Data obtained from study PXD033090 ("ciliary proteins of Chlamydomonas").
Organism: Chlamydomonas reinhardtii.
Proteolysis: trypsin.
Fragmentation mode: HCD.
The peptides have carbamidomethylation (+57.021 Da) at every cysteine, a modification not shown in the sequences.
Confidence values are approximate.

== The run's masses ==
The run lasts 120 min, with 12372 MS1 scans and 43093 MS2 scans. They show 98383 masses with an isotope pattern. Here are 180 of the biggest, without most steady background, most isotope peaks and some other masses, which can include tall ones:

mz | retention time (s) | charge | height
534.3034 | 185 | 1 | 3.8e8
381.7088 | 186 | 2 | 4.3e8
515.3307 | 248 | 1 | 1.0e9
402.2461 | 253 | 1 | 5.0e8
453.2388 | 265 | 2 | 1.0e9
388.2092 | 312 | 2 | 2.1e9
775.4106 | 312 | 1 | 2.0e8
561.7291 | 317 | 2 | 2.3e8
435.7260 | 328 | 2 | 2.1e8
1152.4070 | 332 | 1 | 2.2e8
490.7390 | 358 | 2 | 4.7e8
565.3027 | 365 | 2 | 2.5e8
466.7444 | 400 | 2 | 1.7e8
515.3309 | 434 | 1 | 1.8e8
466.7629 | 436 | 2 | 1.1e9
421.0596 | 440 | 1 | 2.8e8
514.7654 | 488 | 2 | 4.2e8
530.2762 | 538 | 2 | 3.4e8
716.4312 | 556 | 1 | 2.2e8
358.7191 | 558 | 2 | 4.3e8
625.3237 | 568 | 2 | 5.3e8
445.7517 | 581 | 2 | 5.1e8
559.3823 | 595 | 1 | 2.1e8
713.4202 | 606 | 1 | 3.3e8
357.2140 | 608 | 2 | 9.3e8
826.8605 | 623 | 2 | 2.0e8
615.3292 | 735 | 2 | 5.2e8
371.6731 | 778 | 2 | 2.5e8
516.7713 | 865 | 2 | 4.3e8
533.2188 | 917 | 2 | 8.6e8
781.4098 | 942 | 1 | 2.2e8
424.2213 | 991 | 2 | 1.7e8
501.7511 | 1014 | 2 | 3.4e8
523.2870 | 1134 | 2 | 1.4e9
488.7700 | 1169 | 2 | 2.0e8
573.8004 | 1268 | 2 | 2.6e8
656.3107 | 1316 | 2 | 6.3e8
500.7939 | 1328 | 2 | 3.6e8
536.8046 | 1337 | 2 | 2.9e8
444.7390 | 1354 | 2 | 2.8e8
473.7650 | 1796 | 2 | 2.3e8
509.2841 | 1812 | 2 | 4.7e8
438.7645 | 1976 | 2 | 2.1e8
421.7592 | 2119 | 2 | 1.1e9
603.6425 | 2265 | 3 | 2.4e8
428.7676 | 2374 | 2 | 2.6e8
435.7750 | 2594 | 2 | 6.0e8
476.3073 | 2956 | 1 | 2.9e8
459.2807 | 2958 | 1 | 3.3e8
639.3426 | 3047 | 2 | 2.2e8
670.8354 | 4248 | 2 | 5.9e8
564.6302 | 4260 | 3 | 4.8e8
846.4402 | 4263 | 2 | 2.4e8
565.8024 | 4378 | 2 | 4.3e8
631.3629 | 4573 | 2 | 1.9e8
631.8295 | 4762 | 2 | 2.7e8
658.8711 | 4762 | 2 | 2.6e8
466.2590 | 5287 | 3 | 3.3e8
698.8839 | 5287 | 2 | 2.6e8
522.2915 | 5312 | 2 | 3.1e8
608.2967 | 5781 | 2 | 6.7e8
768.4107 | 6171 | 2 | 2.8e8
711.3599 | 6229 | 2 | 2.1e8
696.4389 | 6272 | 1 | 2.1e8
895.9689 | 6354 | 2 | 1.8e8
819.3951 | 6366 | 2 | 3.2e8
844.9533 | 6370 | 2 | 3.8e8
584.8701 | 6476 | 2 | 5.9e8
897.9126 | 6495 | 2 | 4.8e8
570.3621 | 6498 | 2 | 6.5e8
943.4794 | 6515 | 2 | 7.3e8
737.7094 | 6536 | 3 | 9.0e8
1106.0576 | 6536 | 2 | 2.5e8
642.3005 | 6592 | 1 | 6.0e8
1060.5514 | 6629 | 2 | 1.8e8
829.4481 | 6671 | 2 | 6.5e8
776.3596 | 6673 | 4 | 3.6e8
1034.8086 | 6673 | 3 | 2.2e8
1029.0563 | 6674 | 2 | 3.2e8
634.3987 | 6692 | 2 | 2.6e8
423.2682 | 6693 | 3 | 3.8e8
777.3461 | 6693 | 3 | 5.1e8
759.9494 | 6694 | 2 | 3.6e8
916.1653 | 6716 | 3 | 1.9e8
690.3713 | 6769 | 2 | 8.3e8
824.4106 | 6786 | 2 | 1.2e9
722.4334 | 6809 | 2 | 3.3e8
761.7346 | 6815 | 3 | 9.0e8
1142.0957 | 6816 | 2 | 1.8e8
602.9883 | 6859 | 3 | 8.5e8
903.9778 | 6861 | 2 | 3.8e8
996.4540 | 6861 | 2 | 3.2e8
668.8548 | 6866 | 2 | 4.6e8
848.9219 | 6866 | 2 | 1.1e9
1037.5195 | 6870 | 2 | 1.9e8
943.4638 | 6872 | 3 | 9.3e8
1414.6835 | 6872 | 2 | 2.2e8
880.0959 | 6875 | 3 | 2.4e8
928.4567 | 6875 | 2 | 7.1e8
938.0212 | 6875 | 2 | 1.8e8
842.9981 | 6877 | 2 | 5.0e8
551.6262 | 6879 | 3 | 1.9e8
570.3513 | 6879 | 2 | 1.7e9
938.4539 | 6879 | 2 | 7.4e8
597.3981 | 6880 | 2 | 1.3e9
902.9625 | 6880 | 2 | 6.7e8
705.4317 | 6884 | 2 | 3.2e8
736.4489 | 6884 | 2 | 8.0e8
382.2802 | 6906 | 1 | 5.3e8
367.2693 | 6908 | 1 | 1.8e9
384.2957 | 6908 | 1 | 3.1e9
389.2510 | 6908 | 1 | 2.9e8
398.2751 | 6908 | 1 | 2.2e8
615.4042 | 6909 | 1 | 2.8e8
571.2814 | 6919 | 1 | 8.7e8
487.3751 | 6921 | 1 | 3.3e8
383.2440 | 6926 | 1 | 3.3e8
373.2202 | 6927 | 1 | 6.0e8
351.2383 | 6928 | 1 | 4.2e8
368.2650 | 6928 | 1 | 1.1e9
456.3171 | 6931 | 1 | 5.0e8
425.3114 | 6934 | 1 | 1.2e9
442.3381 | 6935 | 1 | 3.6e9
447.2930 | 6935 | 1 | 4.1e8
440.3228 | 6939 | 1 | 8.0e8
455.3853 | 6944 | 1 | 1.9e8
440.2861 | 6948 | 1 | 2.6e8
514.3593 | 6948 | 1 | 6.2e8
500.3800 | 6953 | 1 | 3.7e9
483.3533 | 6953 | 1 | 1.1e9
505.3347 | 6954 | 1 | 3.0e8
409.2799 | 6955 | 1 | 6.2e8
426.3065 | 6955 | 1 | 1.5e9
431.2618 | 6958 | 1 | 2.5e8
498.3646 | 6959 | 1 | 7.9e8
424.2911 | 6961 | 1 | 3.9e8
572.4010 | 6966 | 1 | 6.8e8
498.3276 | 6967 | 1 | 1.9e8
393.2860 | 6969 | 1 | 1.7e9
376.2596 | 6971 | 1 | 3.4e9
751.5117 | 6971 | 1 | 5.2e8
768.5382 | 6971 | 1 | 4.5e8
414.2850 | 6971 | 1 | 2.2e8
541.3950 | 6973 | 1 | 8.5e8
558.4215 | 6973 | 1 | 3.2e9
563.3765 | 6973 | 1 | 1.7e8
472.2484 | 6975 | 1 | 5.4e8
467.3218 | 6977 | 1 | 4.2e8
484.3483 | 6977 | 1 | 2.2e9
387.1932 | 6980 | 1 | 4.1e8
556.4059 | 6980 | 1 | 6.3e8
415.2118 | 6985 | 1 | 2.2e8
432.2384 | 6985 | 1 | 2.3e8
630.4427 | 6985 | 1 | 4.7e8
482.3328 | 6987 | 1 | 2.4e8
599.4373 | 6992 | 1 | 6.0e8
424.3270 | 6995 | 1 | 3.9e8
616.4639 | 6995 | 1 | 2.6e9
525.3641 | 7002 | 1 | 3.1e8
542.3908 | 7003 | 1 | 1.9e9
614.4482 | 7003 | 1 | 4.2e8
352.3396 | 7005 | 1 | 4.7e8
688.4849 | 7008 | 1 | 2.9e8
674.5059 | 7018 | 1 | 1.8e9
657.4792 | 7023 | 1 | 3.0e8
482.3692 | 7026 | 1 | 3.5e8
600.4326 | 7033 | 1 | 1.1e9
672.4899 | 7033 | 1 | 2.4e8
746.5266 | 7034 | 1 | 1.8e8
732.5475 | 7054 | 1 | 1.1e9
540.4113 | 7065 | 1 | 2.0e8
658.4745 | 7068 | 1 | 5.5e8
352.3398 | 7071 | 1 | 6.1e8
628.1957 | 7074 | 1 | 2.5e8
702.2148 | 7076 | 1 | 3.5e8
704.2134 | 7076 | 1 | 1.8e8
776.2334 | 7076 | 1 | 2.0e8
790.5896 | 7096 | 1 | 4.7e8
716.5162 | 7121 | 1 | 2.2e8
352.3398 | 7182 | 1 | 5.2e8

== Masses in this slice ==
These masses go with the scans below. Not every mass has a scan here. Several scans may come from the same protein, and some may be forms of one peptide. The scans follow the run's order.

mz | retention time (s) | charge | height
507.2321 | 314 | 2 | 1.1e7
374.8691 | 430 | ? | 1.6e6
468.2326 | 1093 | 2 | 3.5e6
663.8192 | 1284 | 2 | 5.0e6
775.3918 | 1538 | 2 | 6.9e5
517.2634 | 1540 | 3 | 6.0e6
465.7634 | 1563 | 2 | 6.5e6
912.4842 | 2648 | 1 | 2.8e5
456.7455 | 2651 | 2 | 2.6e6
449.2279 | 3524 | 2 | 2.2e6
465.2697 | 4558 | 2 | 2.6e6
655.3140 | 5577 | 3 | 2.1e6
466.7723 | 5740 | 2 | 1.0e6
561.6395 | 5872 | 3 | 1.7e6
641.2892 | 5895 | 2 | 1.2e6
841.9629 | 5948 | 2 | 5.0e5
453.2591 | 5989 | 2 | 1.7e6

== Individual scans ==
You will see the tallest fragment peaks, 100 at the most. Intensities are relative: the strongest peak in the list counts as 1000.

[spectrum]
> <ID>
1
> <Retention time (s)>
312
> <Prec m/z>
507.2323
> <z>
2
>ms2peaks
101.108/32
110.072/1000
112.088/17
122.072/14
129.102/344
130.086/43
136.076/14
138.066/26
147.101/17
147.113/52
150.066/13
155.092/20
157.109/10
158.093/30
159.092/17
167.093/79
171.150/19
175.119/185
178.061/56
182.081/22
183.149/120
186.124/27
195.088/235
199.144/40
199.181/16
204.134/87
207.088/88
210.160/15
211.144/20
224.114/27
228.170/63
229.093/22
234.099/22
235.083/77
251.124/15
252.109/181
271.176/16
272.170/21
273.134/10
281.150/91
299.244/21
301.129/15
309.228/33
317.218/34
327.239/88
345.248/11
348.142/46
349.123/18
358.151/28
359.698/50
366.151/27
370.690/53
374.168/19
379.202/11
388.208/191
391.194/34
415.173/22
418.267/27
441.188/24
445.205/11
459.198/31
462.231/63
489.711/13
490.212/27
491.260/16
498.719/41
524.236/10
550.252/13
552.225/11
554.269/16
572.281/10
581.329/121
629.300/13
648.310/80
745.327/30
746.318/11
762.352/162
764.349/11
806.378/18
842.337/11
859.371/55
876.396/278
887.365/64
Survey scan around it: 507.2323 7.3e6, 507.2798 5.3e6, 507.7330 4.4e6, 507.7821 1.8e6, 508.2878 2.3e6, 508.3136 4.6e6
Peptide: HNNWASER
Match confidence: almost certain
Ion assignments: 110.07 (immonium H); 112.09 (immonium R-NH3); 157.11 (y1-H2O); 158.09 (y1-NH3); 159.09 (immonium W); 175.12 (y1); 224.11 (a2); 229.09 (int(NN)); 234.10 (b2-H2O); 235.08 (b2-NH3); 252.11 (b2); 273.13 (int(NW-CO)); 301.13 (int(NW)); 348.14 (b3-H2O); 349.12 (b3-NH3); 366.15 (b3); 374.17 (y3-NH3); 391.19 (y3); 415.17 (int(NNW)); 445.21 (y4-NH3); 459.20 (int(NWAS)); 462.23 (y4); 498.72 (precursor-NH3(2+)); 648.31 (y5); 745.33 (y6-NH3); 762.35 (y6); 859.37 (y7-NH3); 876.40 (y7)

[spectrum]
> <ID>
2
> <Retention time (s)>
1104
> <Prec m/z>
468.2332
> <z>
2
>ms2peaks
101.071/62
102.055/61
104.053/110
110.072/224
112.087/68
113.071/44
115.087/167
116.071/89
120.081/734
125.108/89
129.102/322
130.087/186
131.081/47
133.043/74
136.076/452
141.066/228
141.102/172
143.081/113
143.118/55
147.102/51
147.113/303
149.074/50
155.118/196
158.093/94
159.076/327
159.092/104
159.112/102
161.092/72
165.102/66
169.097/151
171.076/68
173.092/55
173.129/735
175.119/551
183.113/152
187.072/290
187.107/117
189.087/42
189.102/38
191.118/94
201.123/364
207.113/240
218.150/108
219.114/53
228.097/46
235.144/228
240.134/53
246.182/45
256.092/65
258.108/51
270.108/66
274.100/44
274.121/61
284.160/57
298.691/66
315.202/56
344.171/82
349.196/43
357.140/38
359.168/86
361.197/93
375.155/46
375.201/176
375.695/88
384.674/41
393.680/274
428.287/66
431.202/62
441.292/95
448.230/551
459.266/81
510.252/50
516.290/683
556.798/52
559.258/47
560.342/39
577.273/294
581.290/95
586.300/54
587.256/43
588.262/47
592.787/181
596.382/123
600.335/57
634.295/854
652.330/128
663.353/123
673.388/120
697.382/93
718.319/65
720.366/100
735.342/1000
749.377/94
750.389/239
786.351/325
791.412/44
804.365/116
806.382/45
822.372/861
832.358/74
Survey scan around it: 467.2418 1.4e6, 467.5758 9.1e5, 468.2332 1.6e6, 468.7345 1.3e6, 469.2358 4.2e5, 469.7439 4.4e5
Peptide: LSTGESWR
Match confidence: almost certain
Ion assignments: 102.06 (immonium E); 112.09 (immonium R-NH3); 158.09 (y1-NH3); 159.09 (immonium W); 173.13 (a2); 175.12 (y1); 183.11 (b2-H2O); 201.12 (b2); 284.16 (b3-H2O); 344.17 (y2-NH3); 359.17 (y6-H2O(2+)); 361.20 (y2); 431.20 (y3-NH3); 448.23 (y3); 559.26 (y4-H2O); 577.27 (y4); 634.30 (y5); 718.32 (y6-NH3); 735.34 (y6); 804.37 (y7-H2O); 822.37 (y7)

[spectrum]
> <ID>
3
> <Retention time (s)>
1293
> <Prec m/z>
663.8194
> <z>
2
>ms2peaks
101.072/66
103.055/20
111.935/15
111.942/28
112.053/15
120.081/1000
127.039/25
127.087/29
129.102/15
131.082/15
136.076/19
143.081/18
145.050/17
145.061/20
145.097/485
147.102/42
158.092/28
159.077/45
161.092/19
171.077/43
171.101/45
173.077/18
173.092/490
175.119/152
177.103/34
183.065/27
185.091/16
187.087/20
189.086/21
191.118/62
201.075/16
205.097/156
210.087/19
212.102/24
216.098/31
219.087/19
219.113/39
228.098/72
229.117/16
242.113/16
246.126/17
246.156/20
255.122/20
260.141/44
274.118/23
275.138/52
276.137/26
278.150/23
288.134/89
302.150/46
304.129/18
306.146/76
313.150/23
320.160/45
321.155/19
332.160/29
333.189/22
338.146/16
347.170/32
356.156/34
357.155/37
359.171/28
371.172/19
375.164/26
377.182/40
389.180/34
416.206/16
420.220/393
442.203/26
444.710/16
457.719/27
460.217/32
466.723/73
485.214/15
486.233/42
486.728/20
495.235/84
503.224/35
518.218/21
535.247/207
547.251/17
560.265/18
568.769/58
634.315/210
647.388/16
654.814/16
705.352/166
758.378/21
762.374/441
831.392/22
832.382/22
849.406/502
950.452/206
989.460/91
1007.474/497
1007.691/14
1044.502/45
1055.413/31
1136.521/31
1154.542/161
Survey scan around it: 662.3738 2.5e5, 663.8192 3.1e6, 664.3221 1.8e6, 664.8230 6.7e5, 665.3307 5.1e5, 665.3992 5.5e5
Peptide: TAFGTSGAVDSSAR
Match confidence: almost certain
Ion assignments: 120.08 (immonium F); 131.08 (int(GT-CO)); 145.06 (int(SG)); 145.10 (a2); 158.09 (y1-NH3); 159.08 (int(GT)); 161.09 (int(TS-CO)); 171.08 (int(TS-H2O)); 173.09 (b2); 175.12 (y1); 177.10 (int(FG-CO)); 189.09 (int(TS)); 191.12 (int(AF-CO)); 205.10 (int(FG)); 216.10 (int(SGA)); 219.11 (int(AF)); 246.16 (y2); 288.13 (int(FGT-H2O)); 302.15 (b3-H2O); 306.15 (int(FGT)); 320.16 (b3); 333.19 (y3); 359.17 (b4-H2O); 377.18 (b4); 416.21 (y9-H2O(2+)); 420.22 (y4); 460.22 (b5-H2O); 466.72 (y10-H2O(2+)); 495.24 (y11-H2O(2+)); 518.22 (y5-NH3); 535.25 (y5); 547.25 (b6-H2O); 568.77 (y12-H2O(2+)); 634.32 (y6); 654.81 (precursor-H2O(2+)); 705.35 (y7); 762.37 (y8); 831.39 (y9-H2O); 832.38 (y9-NH3); 849.41 (y9); 950.45 (y10); 989.46 (y11-H2O); 1007.47 (y11); 1154.54 (y12)

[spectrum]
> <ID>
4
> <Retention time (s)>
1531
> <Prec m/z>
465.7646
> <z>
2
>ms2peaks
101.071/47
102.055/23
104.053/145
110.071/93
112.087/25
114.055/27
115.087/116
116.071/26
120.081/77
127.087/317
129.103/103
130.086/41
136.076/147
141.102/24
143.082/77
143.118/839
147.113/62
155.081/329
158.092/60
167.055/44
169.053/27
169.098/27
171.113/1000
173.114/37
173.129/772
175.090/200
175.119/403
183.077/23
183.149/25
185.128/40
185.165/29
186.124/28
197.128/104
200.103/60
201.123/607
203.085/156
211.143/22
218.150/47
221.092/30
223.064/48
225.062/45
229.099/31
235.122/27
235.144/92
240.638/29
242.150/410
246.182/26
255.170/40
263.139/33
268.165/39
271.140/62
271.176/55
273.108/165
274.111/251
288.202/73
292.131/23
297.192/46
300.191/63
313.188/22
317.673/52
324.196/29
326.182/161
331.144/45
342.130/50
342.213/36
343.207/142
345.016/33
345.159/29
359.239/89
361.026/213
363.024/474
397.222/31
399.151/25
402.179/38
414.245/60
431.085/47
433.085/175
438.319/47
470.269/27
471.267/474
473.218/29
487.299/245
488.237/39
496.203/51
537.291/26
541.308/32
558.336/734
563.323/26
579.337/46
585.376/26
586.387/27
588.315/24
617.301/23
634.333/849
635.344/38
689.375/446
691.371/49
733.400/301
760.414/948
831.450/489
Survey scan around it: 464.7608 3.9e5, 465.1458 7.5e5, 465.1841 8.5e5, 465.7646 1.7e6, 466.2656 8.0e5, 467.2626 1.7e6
Peptide: VAAMAQALR
Match confidence: almost certain
Ion assignments: 101.07 (immonium Q); 104.05 (immonium M); 112.09 (immonium R-NH3); 115.09 (int(AA-CO)); 143.08 (int(AA)); 143.12 (a2); 158.09 (y1-NH3); 171.11 (b2); 175.09 (int(AM-CO)); 175.12 (y1); 185.13 (int(AL)); 200.10 (int(AQ)); 203.09 (int(AM)); 242.15 (b3); 271.14 (int(AQA)); 271.18 (y2-NH3); 288.20 (y2); 313.19 (int(QAL)); 331.14 (int(MAQ)); 342.21 (y3-NH3); 345.16 (int(AAMA)); 359.24 (y3); 402.18 (int(AMAQ)); 470.27 (y4-NH3); 487.30 (y4); 541.31 (y5-NH3); 558.34 (y5); 689.38 (y6); 760.41 (y7); 831.45 (y8)

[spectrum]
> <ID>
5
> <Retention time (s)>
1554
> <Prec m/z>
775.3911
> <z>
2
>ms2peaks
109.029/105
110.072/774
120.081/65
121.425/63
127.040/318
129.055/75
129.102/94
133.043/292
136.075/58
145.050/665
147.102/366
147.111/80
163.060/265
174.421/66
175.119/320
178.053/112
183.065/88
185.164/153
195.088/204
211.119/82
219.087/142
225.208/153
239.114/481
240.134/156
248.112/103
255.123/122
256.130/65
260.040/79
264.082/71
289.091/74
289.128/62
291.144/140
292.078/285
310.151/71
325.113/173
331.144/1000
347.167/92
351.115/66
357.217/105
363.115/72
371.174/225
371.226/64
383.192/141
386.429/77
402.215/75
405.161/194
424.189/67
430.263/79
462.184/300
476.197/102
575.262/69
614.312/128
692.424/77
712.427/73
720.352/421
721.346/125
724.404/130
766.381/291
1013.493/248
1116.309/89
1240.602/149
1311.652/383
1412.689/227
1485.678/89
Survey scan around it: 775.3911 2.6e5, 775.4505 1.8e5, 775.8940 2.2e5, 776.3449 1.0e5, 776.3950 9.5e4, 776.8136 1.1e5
Peptide: HTANLSSDEVAHLR
Match confidence: almost certain
Ion assignments: 110.07 (immonium H); 175.12 (y1); 211.12 (a2); 239.11 (b2); 310.15 (b3); 347.17 (b7-H2O(2+)); 424.19 (b4); 724.40 (y6); 766.38 (precursor-H2O(2+)); 1013.49 (y9); 1240.60 (y11); 1311.65 (y12); 1412.69 (y13)

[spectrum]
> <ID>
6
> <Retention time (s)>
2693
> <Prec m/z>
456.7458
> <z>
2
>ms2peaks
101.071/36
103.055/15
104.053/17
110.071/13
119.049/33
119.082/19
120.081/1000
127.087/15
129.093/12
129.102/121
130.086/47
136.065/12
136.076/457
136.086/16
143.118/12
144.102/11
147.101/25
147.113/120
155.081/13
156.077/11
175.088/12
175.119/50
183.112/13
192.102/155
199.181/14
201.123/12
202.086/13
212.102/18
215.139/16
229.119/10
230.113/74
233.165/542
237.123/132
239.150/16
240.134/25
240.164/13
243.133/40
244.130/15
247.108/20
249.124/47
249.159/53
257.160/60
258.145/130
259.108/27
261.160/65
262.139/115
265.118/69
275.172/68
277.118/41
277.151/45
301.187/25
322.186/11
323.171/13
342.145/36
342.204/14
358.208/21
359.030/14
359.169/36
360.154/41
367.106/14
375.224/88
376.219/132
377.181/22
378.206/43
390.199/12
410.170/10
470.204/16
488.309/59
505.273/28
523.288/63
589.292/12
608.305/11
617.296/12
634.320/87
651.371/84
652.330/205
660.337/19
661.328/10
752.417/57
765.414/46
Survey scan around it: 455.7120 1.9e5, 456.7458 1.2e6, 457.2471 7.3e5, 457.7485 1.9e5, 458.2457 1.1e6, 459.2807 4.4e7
Peptide: FIEFTQK
Match confidence: almost certain
Ion assignments: 101.07 (immonium Q); 120.08 (immonium F); 129.10 (y1-H2O); 130.09 (y1-NH3); 147.11 (y1); 212.10 (int(TQ-H2O)); 215.14 (int(IE-CO)); 230.11 (int(TQ)); 233.17 (a2); 243.13 (int(IE)); 249.12 (int(FT)); 257.16 (y2-H2O); 258.15 (y2-NH3); 259.11 (int(EF-H2O)); 261.16 (b2); 275.17 (y2); 277.12 (int(EF)); 358.21 (y3-H2O); 359.17 (int(FTQ-H2O)); 376.22 (y3); 377.18 (int(FTQ)); 390.20 (b3); 505.27 (y4-H2O); 523.29 (y4); 634.32 (y5-H2O); 652.33 (y5); 765.41 (y6)

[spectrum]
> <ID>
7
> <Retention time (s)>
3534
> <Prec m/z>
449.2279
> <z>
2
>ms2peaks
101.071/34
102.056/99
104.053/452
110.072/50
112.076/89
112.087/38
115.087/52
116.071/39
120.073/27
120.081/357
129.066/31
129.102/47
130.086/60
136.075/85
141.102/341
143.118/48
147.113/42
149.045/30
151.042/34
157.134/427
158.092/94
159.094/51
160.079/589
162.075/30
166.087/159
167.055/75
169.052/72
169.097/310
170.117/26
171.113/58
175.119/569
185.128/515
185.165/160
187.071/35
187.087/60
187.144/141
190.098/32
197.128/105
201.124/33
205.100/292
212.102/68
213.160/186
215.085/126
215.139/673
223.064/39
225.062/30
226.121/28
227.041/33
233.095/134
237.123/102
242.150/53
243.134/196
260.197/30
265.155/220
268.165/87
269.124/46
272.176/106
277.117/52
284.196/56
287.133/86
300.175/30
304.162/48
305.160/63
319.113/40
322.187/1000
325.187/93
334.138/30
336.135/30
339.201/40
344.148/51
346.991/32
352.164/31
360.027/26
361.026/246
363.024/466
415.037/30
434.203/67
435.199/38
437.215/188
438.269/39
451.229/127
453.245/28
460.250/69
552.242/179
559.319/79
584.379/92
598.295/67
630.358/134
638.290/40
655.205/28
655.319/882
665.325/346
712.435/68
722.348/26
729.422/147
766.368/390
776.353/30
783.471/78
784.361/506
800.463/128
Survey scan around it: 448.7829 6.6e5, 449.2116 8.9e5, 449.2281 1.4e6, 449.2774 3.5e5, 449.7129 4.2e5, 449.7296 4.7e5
Peptide: IEGFFER
Match confidence: almost certain
Ion assignments: 102.06 (immonium E); 112.09 (immonium R-NH3); 120.08 (immonium F); 158.09 (y1-NH3); 175.12 (y1); 215.14 (a2); 243.13 (b2); 287.13 (y2-NH3); 304.16 (y2); 334.14 (int(EGF)); 352.16 (int(GFF)); 434.20 (y3-NH3); 451.23 (y3); 598.30 (y4); 638.29 (y5-NH3); 655.32 (y5); 784.36 (y6)

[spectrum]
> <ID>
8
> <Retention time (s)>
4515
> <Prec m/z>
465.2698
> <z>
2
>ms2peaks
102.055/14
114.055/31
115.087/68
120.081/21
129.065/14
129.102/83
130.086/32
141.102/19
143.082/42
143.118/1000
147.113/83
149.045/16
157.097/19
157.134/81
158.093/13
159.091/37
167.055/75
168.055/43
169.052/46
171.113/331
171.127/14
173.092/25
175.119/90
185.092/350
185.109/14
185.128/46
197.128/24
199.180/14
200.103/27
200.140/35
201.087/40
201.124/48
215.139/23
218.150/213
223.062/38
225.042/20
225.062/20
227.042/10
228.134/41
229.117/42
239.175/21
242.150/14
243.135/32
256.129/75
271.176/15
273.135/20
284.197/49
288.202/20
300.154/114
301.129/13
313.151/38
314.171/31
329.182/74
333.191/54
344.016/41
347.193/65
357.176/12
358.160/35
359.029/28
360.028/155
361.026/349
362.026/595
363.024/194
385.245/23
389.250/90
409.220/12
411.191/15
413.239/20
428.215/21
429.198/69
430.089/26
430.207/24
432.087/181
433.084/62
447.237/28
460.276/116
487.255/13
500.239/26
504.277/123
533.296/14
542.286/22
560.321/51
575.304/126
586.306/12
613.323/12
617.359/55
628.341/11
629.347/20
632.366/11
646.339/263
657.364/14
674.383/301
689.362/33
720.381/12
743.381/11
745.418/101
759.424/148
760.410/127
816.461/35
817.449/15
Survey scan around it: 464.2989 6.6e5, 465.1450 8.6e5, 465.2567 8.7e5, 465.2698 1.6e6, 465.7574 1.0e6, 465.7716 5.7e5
Peptide: GLLADIEAK
Match confidence: almost certain
Ion assignments: 102.06 (immonium E); 129.10 (y1-H2O); 130.09 (y1-NH3); 143.12 (a2); 147.11 (y1); 171.11 (b2); 200.14 (y2-H2O); 201.12 (y2-NH3); 218.15 (y2); 284.20 (b3); 300.15 (int(LAD)); 314.17 (int(IEA)); 329.18 (y3-H2O); 347.19 (y3); 358.16 (int(DIE)); 413.24 (int(LLAD)); 429.20 (int(ADIE)); 460.28 (y4); 575.30 (y5); 646.34 (y6); 759.42 (y7)

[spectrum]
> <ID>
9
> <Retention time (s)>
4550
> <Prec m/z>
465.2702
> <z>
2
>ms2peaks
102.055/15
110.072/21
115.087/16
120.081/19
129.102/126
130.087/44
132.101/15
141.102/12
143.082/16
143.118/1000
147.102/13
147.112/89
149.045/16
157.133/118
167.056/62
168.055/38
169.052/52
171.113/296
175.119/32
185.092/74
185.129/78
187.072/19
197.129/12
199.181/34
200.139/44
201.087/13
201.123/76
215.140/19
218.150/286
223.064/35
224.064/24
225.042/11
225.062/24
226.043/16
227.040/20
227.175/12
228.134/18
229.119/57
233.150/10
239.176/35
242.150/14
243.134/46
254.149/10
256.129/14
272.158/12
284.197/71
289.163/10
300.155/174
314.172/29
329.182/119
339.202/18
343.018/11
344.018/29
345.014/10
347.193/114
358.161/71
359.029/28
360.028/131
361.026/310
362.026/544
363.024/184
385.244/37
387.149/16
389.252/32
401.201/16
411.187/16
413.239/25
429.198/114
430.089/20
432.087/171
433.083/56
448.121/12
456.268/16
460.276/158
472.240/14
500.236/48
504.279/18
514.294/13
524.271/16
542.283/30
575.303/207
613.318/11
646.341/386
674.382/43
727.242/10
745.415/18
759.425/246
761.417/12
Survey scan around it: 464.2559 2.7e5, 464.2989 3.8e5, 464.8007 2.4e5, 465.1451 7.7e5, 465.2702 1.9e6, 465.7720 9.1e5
The same precursor as scan 8. The peaks in common include that scan's b3, y1, y2, y3, y4, y5, y6 and y7.
Peptide: GLLADIEAK
Match confidence: almost certain
Ion assignments: 102.06 (immonium E); 129.10 (y1-H2O); 130.09 (y1-NH3); 143.12 (a2); 147.11 (y1); 157.13 (int(LA-CO)); 171.11 (b2); 185.13 (int(LA)); 187.07 (int(AD)); 199.18 (int(LL-CO)); 200.14 (y2-H2O); 201.09 (int(EA)); 201.12 (y2-NH3); 215.14 (int(IE-CO)); 218.15 (y2); 227.18 (int(LL)); 229.12 (int(DI)); 243.13 (int(IE)); 284.20 (b3); 300.16 (int(LAD)); 314.17 (int(IEA)); 329.18 (y3-H2O); 347.19 (y3); 358.16 (int(DIE)); 413.24 (int(LLAD)); 429.20 (int(ADIE)); 456.27 (precursor-H2O(2+)); 460.28 (y4); 575.30 (y5); 646.34 (y6); 759.43 (y7)

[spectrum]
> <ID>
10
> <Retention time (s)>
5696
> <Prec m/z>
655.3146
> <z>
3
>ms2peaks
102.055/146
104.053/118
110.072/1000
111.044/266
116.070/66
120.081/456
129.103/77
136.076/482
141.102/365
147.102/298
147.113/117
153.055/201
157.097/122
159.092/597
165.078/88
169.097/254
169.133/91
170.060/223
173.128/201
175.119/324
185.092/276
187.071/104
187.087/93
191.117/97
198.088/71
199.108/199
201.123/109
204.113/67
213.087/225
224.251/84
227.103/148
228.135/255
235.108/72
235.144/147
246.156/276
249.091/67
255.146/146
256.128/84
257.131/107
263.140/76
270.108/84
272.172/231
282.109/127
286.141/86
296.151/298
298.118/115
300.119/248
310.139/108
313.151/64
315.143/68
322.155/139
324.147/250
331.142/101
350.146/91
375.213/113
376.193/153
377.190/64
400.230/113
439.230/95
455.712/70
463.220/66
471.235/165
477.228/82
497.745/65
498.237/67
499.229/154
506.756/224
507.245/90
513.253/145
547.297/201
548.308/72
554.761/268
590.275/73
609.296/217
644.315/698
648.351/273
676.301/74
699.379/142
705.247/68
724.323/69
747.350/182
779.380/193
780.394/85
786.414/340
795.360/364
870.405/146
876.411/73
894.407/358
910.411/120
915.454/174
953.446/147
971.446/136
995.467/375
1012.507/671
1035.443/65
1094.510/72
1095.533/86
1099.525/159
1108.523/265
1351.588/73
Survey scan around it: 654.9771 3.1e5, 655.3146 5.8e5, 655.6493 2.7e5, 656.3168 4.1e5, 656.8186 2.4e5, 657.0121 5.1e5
Peptide: FARPGDPETVDMTFQPR
Match confidence: almost certain
Ion assignments: 102.06 (immonium E); 104.05 (immonium M); 120.08 (immonium F); 175.12 (y1); 191.12 (a2); 255.15 (y2-NH3); 270.11 (int(PGD)); 272.17 (y2); 375.21 (b3); 400.23 (y3); 477.23 (b9-H2O(2+)); 547.30 (y4); 644.32 (b6); 648.35 (y5); 779.38 (y6); 795.36 (y14(2+)); 870.41 (b8); 876.41 (y7-H2O); 894.41 (y7); 953.45 (b9-H2O); 971.45 (b9); 1094.51 (y9)

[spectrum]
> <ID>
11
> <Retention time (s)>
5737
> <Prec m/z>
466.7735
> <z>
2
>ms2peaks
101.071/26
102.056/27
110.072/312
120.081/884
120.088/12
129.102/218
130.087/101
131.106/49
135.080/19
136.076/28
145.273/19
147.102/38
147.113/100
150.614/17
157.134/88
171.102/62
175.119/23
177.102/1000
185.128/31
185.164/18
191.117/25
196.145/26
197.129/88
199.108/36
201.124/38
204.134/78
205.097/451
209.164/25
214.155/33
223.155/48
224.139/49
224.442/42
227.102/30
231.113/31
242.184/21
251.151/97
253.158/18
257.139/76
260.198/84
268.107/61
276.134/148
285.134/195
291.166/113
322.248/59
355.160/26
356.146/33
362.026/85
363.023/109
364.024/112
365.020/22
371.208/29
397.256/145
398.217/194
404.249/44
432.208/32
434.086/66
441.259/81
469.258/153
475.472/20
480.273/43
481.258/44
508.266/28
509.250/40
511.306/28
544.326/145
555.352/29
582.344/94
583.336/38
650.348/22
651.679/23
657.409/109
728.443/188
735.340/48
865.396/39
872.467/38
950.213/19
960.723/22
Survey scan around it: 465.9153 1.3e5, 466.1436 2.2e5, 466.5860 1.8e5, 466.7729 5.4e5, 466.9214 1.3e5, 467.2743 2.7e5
Peptide: GFALFHLK
Match confidence: almost certain
Ion assignments: 110.07 (immonium H); 120.08 (immonium F); 129.10 (y1-H2O); 130.09 (y1-NH3); 147.11 (y1); 157.13 (int(AL-CO)); 177.10 (a2); 185.13 (int(AL)); 205.10 (b2); 223.16 (int(HL-CO)); 251.15 (int(HL)); 257.14 (int(FH-CO)); 260.20 (y2); 276.13 (b3); 285.13 (int(FH)); 371.21 (b4-H2O); 397.26 (y3); 398.22 (int(LFH)); 469.26 (int(ALFH)); 511.31 (int(LFHL)); 544.33 (y4); 657.41 (y5); 728.44 (y6)

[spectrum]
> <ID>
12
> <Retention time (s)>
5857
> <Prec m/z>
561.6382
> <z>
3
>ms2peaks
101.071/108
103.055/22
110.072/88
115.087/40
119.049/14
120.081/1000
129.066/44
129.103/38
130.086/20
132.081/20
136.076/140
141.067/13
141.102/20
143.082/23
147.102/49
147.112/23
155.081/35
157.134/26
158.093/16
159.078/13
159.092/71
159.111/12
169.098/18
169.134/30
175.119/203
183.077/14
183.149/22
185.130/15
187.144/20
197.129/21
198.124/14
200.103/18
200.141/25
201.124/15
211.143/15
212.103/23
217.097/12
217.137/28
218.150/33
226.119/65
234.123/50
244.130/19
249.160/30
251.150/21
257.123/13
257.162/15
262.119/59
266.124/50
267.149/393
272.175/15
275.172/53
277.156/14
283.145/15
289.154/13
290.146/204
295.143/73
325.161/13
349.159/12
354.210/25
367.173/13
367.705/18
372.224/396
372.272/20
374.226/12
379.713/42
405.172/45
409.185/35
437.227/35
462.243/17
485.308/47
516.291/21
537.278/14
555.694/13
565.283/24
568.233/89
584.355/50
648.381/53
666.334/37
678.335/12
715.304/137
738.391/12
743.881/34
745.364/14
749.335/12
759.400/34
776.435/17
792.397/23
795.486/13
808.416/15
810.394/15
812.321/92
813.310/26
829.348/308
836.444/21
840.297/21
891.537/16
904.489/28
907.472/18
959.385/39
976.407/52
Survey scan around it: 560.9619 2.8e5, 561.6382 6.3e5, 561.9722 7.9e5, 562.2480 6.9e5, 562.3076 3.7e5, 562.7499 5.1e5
Peptide: WLHQTLGAQYLPGAK
Match confidence: almost certain
Ion assignments: 101.07 (immonium Q); 110.07 (immonium H); 129.10 (y1-H2O); 130.09 (y1-NH3); 136.08 (immonium Y); 147.11 (y1); 159.09 (immonium W); 200.14 (y2-H2O); 201.12 (y2-NH3); 218.15 (y2); 226.12 (int(PGA)); 257.12 (int(GAQ)); 257.16 (y3-H2O); 272.18 (a2); 275.17 (y3); 283.15 (b4(2+)); 325.16 (b5-NH3(2+)); 349.16 (int(HQT-H2O)); 367.17 (int(HQT)); 372.22 (y4); 437.23 (b3); 485.31 (y5); 565.28 (b4); 648.38 (y6); 666.33 (b5); 759.40 (y7-NH3); 776.44 (y7); 836.44 (b7); 904.49 (y9); 907.47 (b8)
Probable second peptide in the scan: FFNFYDDR (2+), giving 175.12 (y1); 290.15 (y2); 295.14 (b2); 405.17 (y3); 409.19 (b3); 568.23 (y4); 715.30 (y5); 829.35 (y6)

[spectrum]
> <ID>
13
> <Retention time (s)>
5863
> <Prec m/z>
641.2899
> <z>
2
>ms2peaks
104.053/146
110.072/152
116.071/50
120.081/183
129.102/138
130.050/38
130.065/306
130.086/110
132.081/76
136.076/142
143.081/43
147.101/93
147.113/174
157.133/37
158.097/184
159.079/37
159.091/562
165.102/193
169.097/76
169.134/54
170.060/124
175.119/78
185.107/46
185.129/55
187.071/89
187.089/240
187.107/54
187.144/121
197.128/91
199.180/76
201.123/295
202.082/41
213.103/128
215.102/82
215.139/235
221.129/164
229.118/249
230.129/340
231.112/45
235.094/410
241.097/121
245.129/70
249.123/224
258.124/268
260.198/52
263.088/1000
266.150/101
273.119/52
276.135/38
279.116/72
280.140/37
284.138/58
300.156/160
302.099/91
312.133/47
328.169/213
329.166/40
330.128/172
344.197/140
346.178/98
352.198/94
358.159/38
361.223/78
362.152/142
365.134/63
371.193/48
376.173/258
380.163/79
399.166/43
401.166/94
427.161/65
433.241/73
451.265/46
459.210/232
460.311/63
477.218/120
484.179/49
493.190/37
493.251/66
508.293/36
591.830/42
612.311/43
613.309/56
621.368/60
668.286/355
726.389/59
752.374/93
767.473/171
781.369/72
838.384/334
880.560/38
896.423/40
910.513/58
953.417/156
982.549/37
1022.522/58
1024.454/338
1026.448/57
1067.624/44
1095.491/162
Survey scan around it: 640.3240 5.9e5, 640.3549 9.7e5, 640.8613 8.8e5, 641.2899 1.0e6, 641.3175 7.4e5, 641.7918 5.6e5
Peptide: WAADGLGSMMSR
Match confidence: almost certain
Ion assignments: 104.05 (immonium M); 159.09 (immonium W); 175.12 (y1); 230.13 (a2); 258.12 (b2); 668.29 (y6); 781.37 (y7); 838.38 (y8); 953.42 (y9); 1024.45 (y10); 1095.49 (y11)

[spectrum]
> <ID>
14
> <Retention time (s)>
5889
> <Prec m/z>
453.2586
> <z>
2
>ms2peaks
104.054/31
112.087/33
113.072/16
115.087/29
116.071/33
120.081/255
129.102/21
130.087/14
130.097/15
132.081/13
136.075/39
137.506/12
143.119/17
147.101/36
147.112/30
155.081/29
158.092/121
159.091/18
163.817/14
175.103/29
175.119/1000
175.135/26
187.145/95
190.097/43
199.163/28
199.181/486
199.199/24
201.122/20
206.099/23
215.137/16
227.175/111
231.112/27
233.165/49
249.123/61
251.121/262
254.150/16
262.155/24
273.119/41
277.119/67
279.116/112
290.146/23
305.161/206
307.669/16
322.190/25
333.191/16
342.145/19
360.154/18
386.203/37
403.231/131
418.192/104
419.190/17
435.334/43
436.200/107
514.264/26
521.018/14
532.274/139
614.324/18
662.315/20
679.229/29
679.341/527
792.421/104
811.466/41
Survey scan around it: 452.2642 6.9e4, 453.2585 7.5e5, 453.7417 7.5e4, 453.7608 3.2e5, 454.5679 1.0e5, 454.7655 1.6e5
Peptide: LLFELDR
Match confidence: almost certain
Ion assignments: 112.09 (immonium R-NH3); 120.08 (immonium F); 158.09 (y1-NH3); 175.12 (y1); 199.18 (a2); 227.18 (b2); 249.12 (int(FE-CO)); 273.12 (y2-NH3); 277.12 (int(FE)); 290.15 (y2); 386.20 (y3-NH3); 403.23 (y3); 514.26 (y4-H2O); 532.27 (y4); 662.32 (y5-NH3); 679.34 (y5); 792.42 (y6)

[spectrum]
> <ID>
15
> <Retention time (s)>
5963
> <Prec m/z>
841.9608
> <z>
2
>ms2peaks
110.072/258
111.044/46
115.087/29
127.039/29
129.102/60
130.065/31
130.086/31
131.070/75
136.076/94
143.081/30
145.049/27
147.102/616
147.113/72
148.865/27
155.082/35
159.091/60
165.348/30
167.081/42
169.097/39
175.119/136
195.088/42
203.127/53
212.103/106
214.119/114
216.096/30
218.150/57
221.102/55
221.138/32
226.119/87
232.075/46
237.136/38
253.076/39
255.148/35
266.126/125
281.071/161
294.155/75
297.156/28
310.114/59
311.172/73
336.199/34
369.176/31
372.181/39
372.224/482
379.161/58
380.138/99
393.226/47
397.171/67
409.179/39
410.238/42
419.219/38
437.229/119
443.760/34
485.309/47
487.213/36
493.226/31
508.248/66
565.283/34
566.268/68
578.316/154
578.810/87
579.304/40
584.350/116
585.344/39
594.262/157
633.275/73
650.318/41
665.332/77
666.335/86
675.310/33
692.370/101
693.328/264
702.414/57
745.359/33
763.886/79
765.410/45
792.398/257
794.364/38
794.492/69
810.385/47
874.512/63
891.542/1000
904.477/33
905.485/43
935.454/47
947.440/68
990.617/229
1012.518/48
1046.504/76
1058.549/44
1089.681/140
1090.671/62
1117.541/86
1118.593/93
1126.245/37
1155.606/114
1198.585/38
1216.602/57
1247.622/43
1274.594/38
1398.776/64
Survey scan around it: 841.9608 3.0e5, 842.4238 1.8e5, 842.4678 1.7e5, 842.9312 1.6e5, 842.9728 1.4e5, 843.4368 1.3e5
Same neutral mass as scan 12, in a different charge state, but 2 min later. Shared peaks include that scan's b3, b4, b5, y1, y2, y4, y5 and y9.
Peptide: WLHQTLGAQYLPGAK
Match confidence: highly likely
Ion assignments: 110.07 (immonium H); 129.10 (y1-H2O); 130.09 (y1-NH3); 136.08 (immonium Y); 147.11 (y1); 159.09 (immonium W); 218.15 (y2); 372.22 (y4); 419.22 (b3-H2O); 437.23 (b3); 485.31 (y5); 565.28 (b4); 666.34 (b5); 692.37 (y13(2+)); 904.48 (y9); 1198.59 (b10)

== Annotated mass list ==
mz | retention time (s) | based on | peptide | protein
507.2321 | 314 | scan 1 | HNNWASER | SAM domain-containing protein (A0A2K3E531)
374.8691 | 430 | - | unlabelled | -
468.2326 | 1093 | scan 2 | LSTGESWR | SAM domain-containing protein (A0A2K3E531)
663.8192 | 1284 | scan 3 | TAFGTSGAVDSSAR | SAM domain-containing protein (A0A2K3E531)
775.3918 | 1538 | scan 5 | HTANLSSDEVAHLR | SAM domain-containing protein (A0A2K3E531)
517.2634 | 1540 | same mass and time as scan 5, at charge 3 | HTANLSSDEVAHLR | SAM domain-containing protein (A0A2K3E531)
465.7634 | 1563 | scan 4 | VAAMAQALR | SAM domain-containing protein (A0A2K3E531)
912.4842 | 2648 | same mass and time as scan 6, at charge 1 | FIEFTQK | SAM domain-containing protein (A0A2K3E531)
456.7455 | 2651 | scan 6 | FIEFTQK | SAM domain-containing protein (A0A2K3E531)
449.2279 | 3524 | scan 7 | IEGFFER | SAM domain-containing protein (A0A2K3E531)
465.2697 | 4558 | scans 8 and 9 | GLLADIEAK | SAM domain-containing protein (A0A2K3E531)
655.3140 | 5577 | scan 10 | FARPGDPETVDMTFQPR | SAM domain-containing protein (A0A2K3E531)
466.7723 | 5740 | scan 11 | GFALFHLK | Uncharacterized protein (A0A2K3DBR2)
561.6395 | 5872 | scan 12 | WLHQTLGAQYLPGAK | SAM domain-containing protein (A0A2K3E531)
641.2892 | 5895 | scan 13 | WAADGLGSMMSR | SAM domain-containing protein (A0A2K3E531)
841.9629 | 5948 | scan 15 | WLHQTLGAQYLPGAK | SAM domain-containing protein (A0A2K3E531)
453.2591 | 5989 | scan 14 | LLFELDR | SAM domain-containing protein (A0A2K3E531)

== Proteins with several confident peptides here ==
- Scans 1, 2, 3, 4, 5, 6, 7, 8, 9, 10, 12, 13, 14 and 15: 12 peptides of SAM domain-containing protein (CHLRE_01g004550v5, A0A2K3E531). These scans cover residues 795-801, 818-840, 843-856, 868-892, 989-996, 1014-1022, 1048-1062, 1140-1151, 1226-1232 and 1260-1266 of its 1306 residues.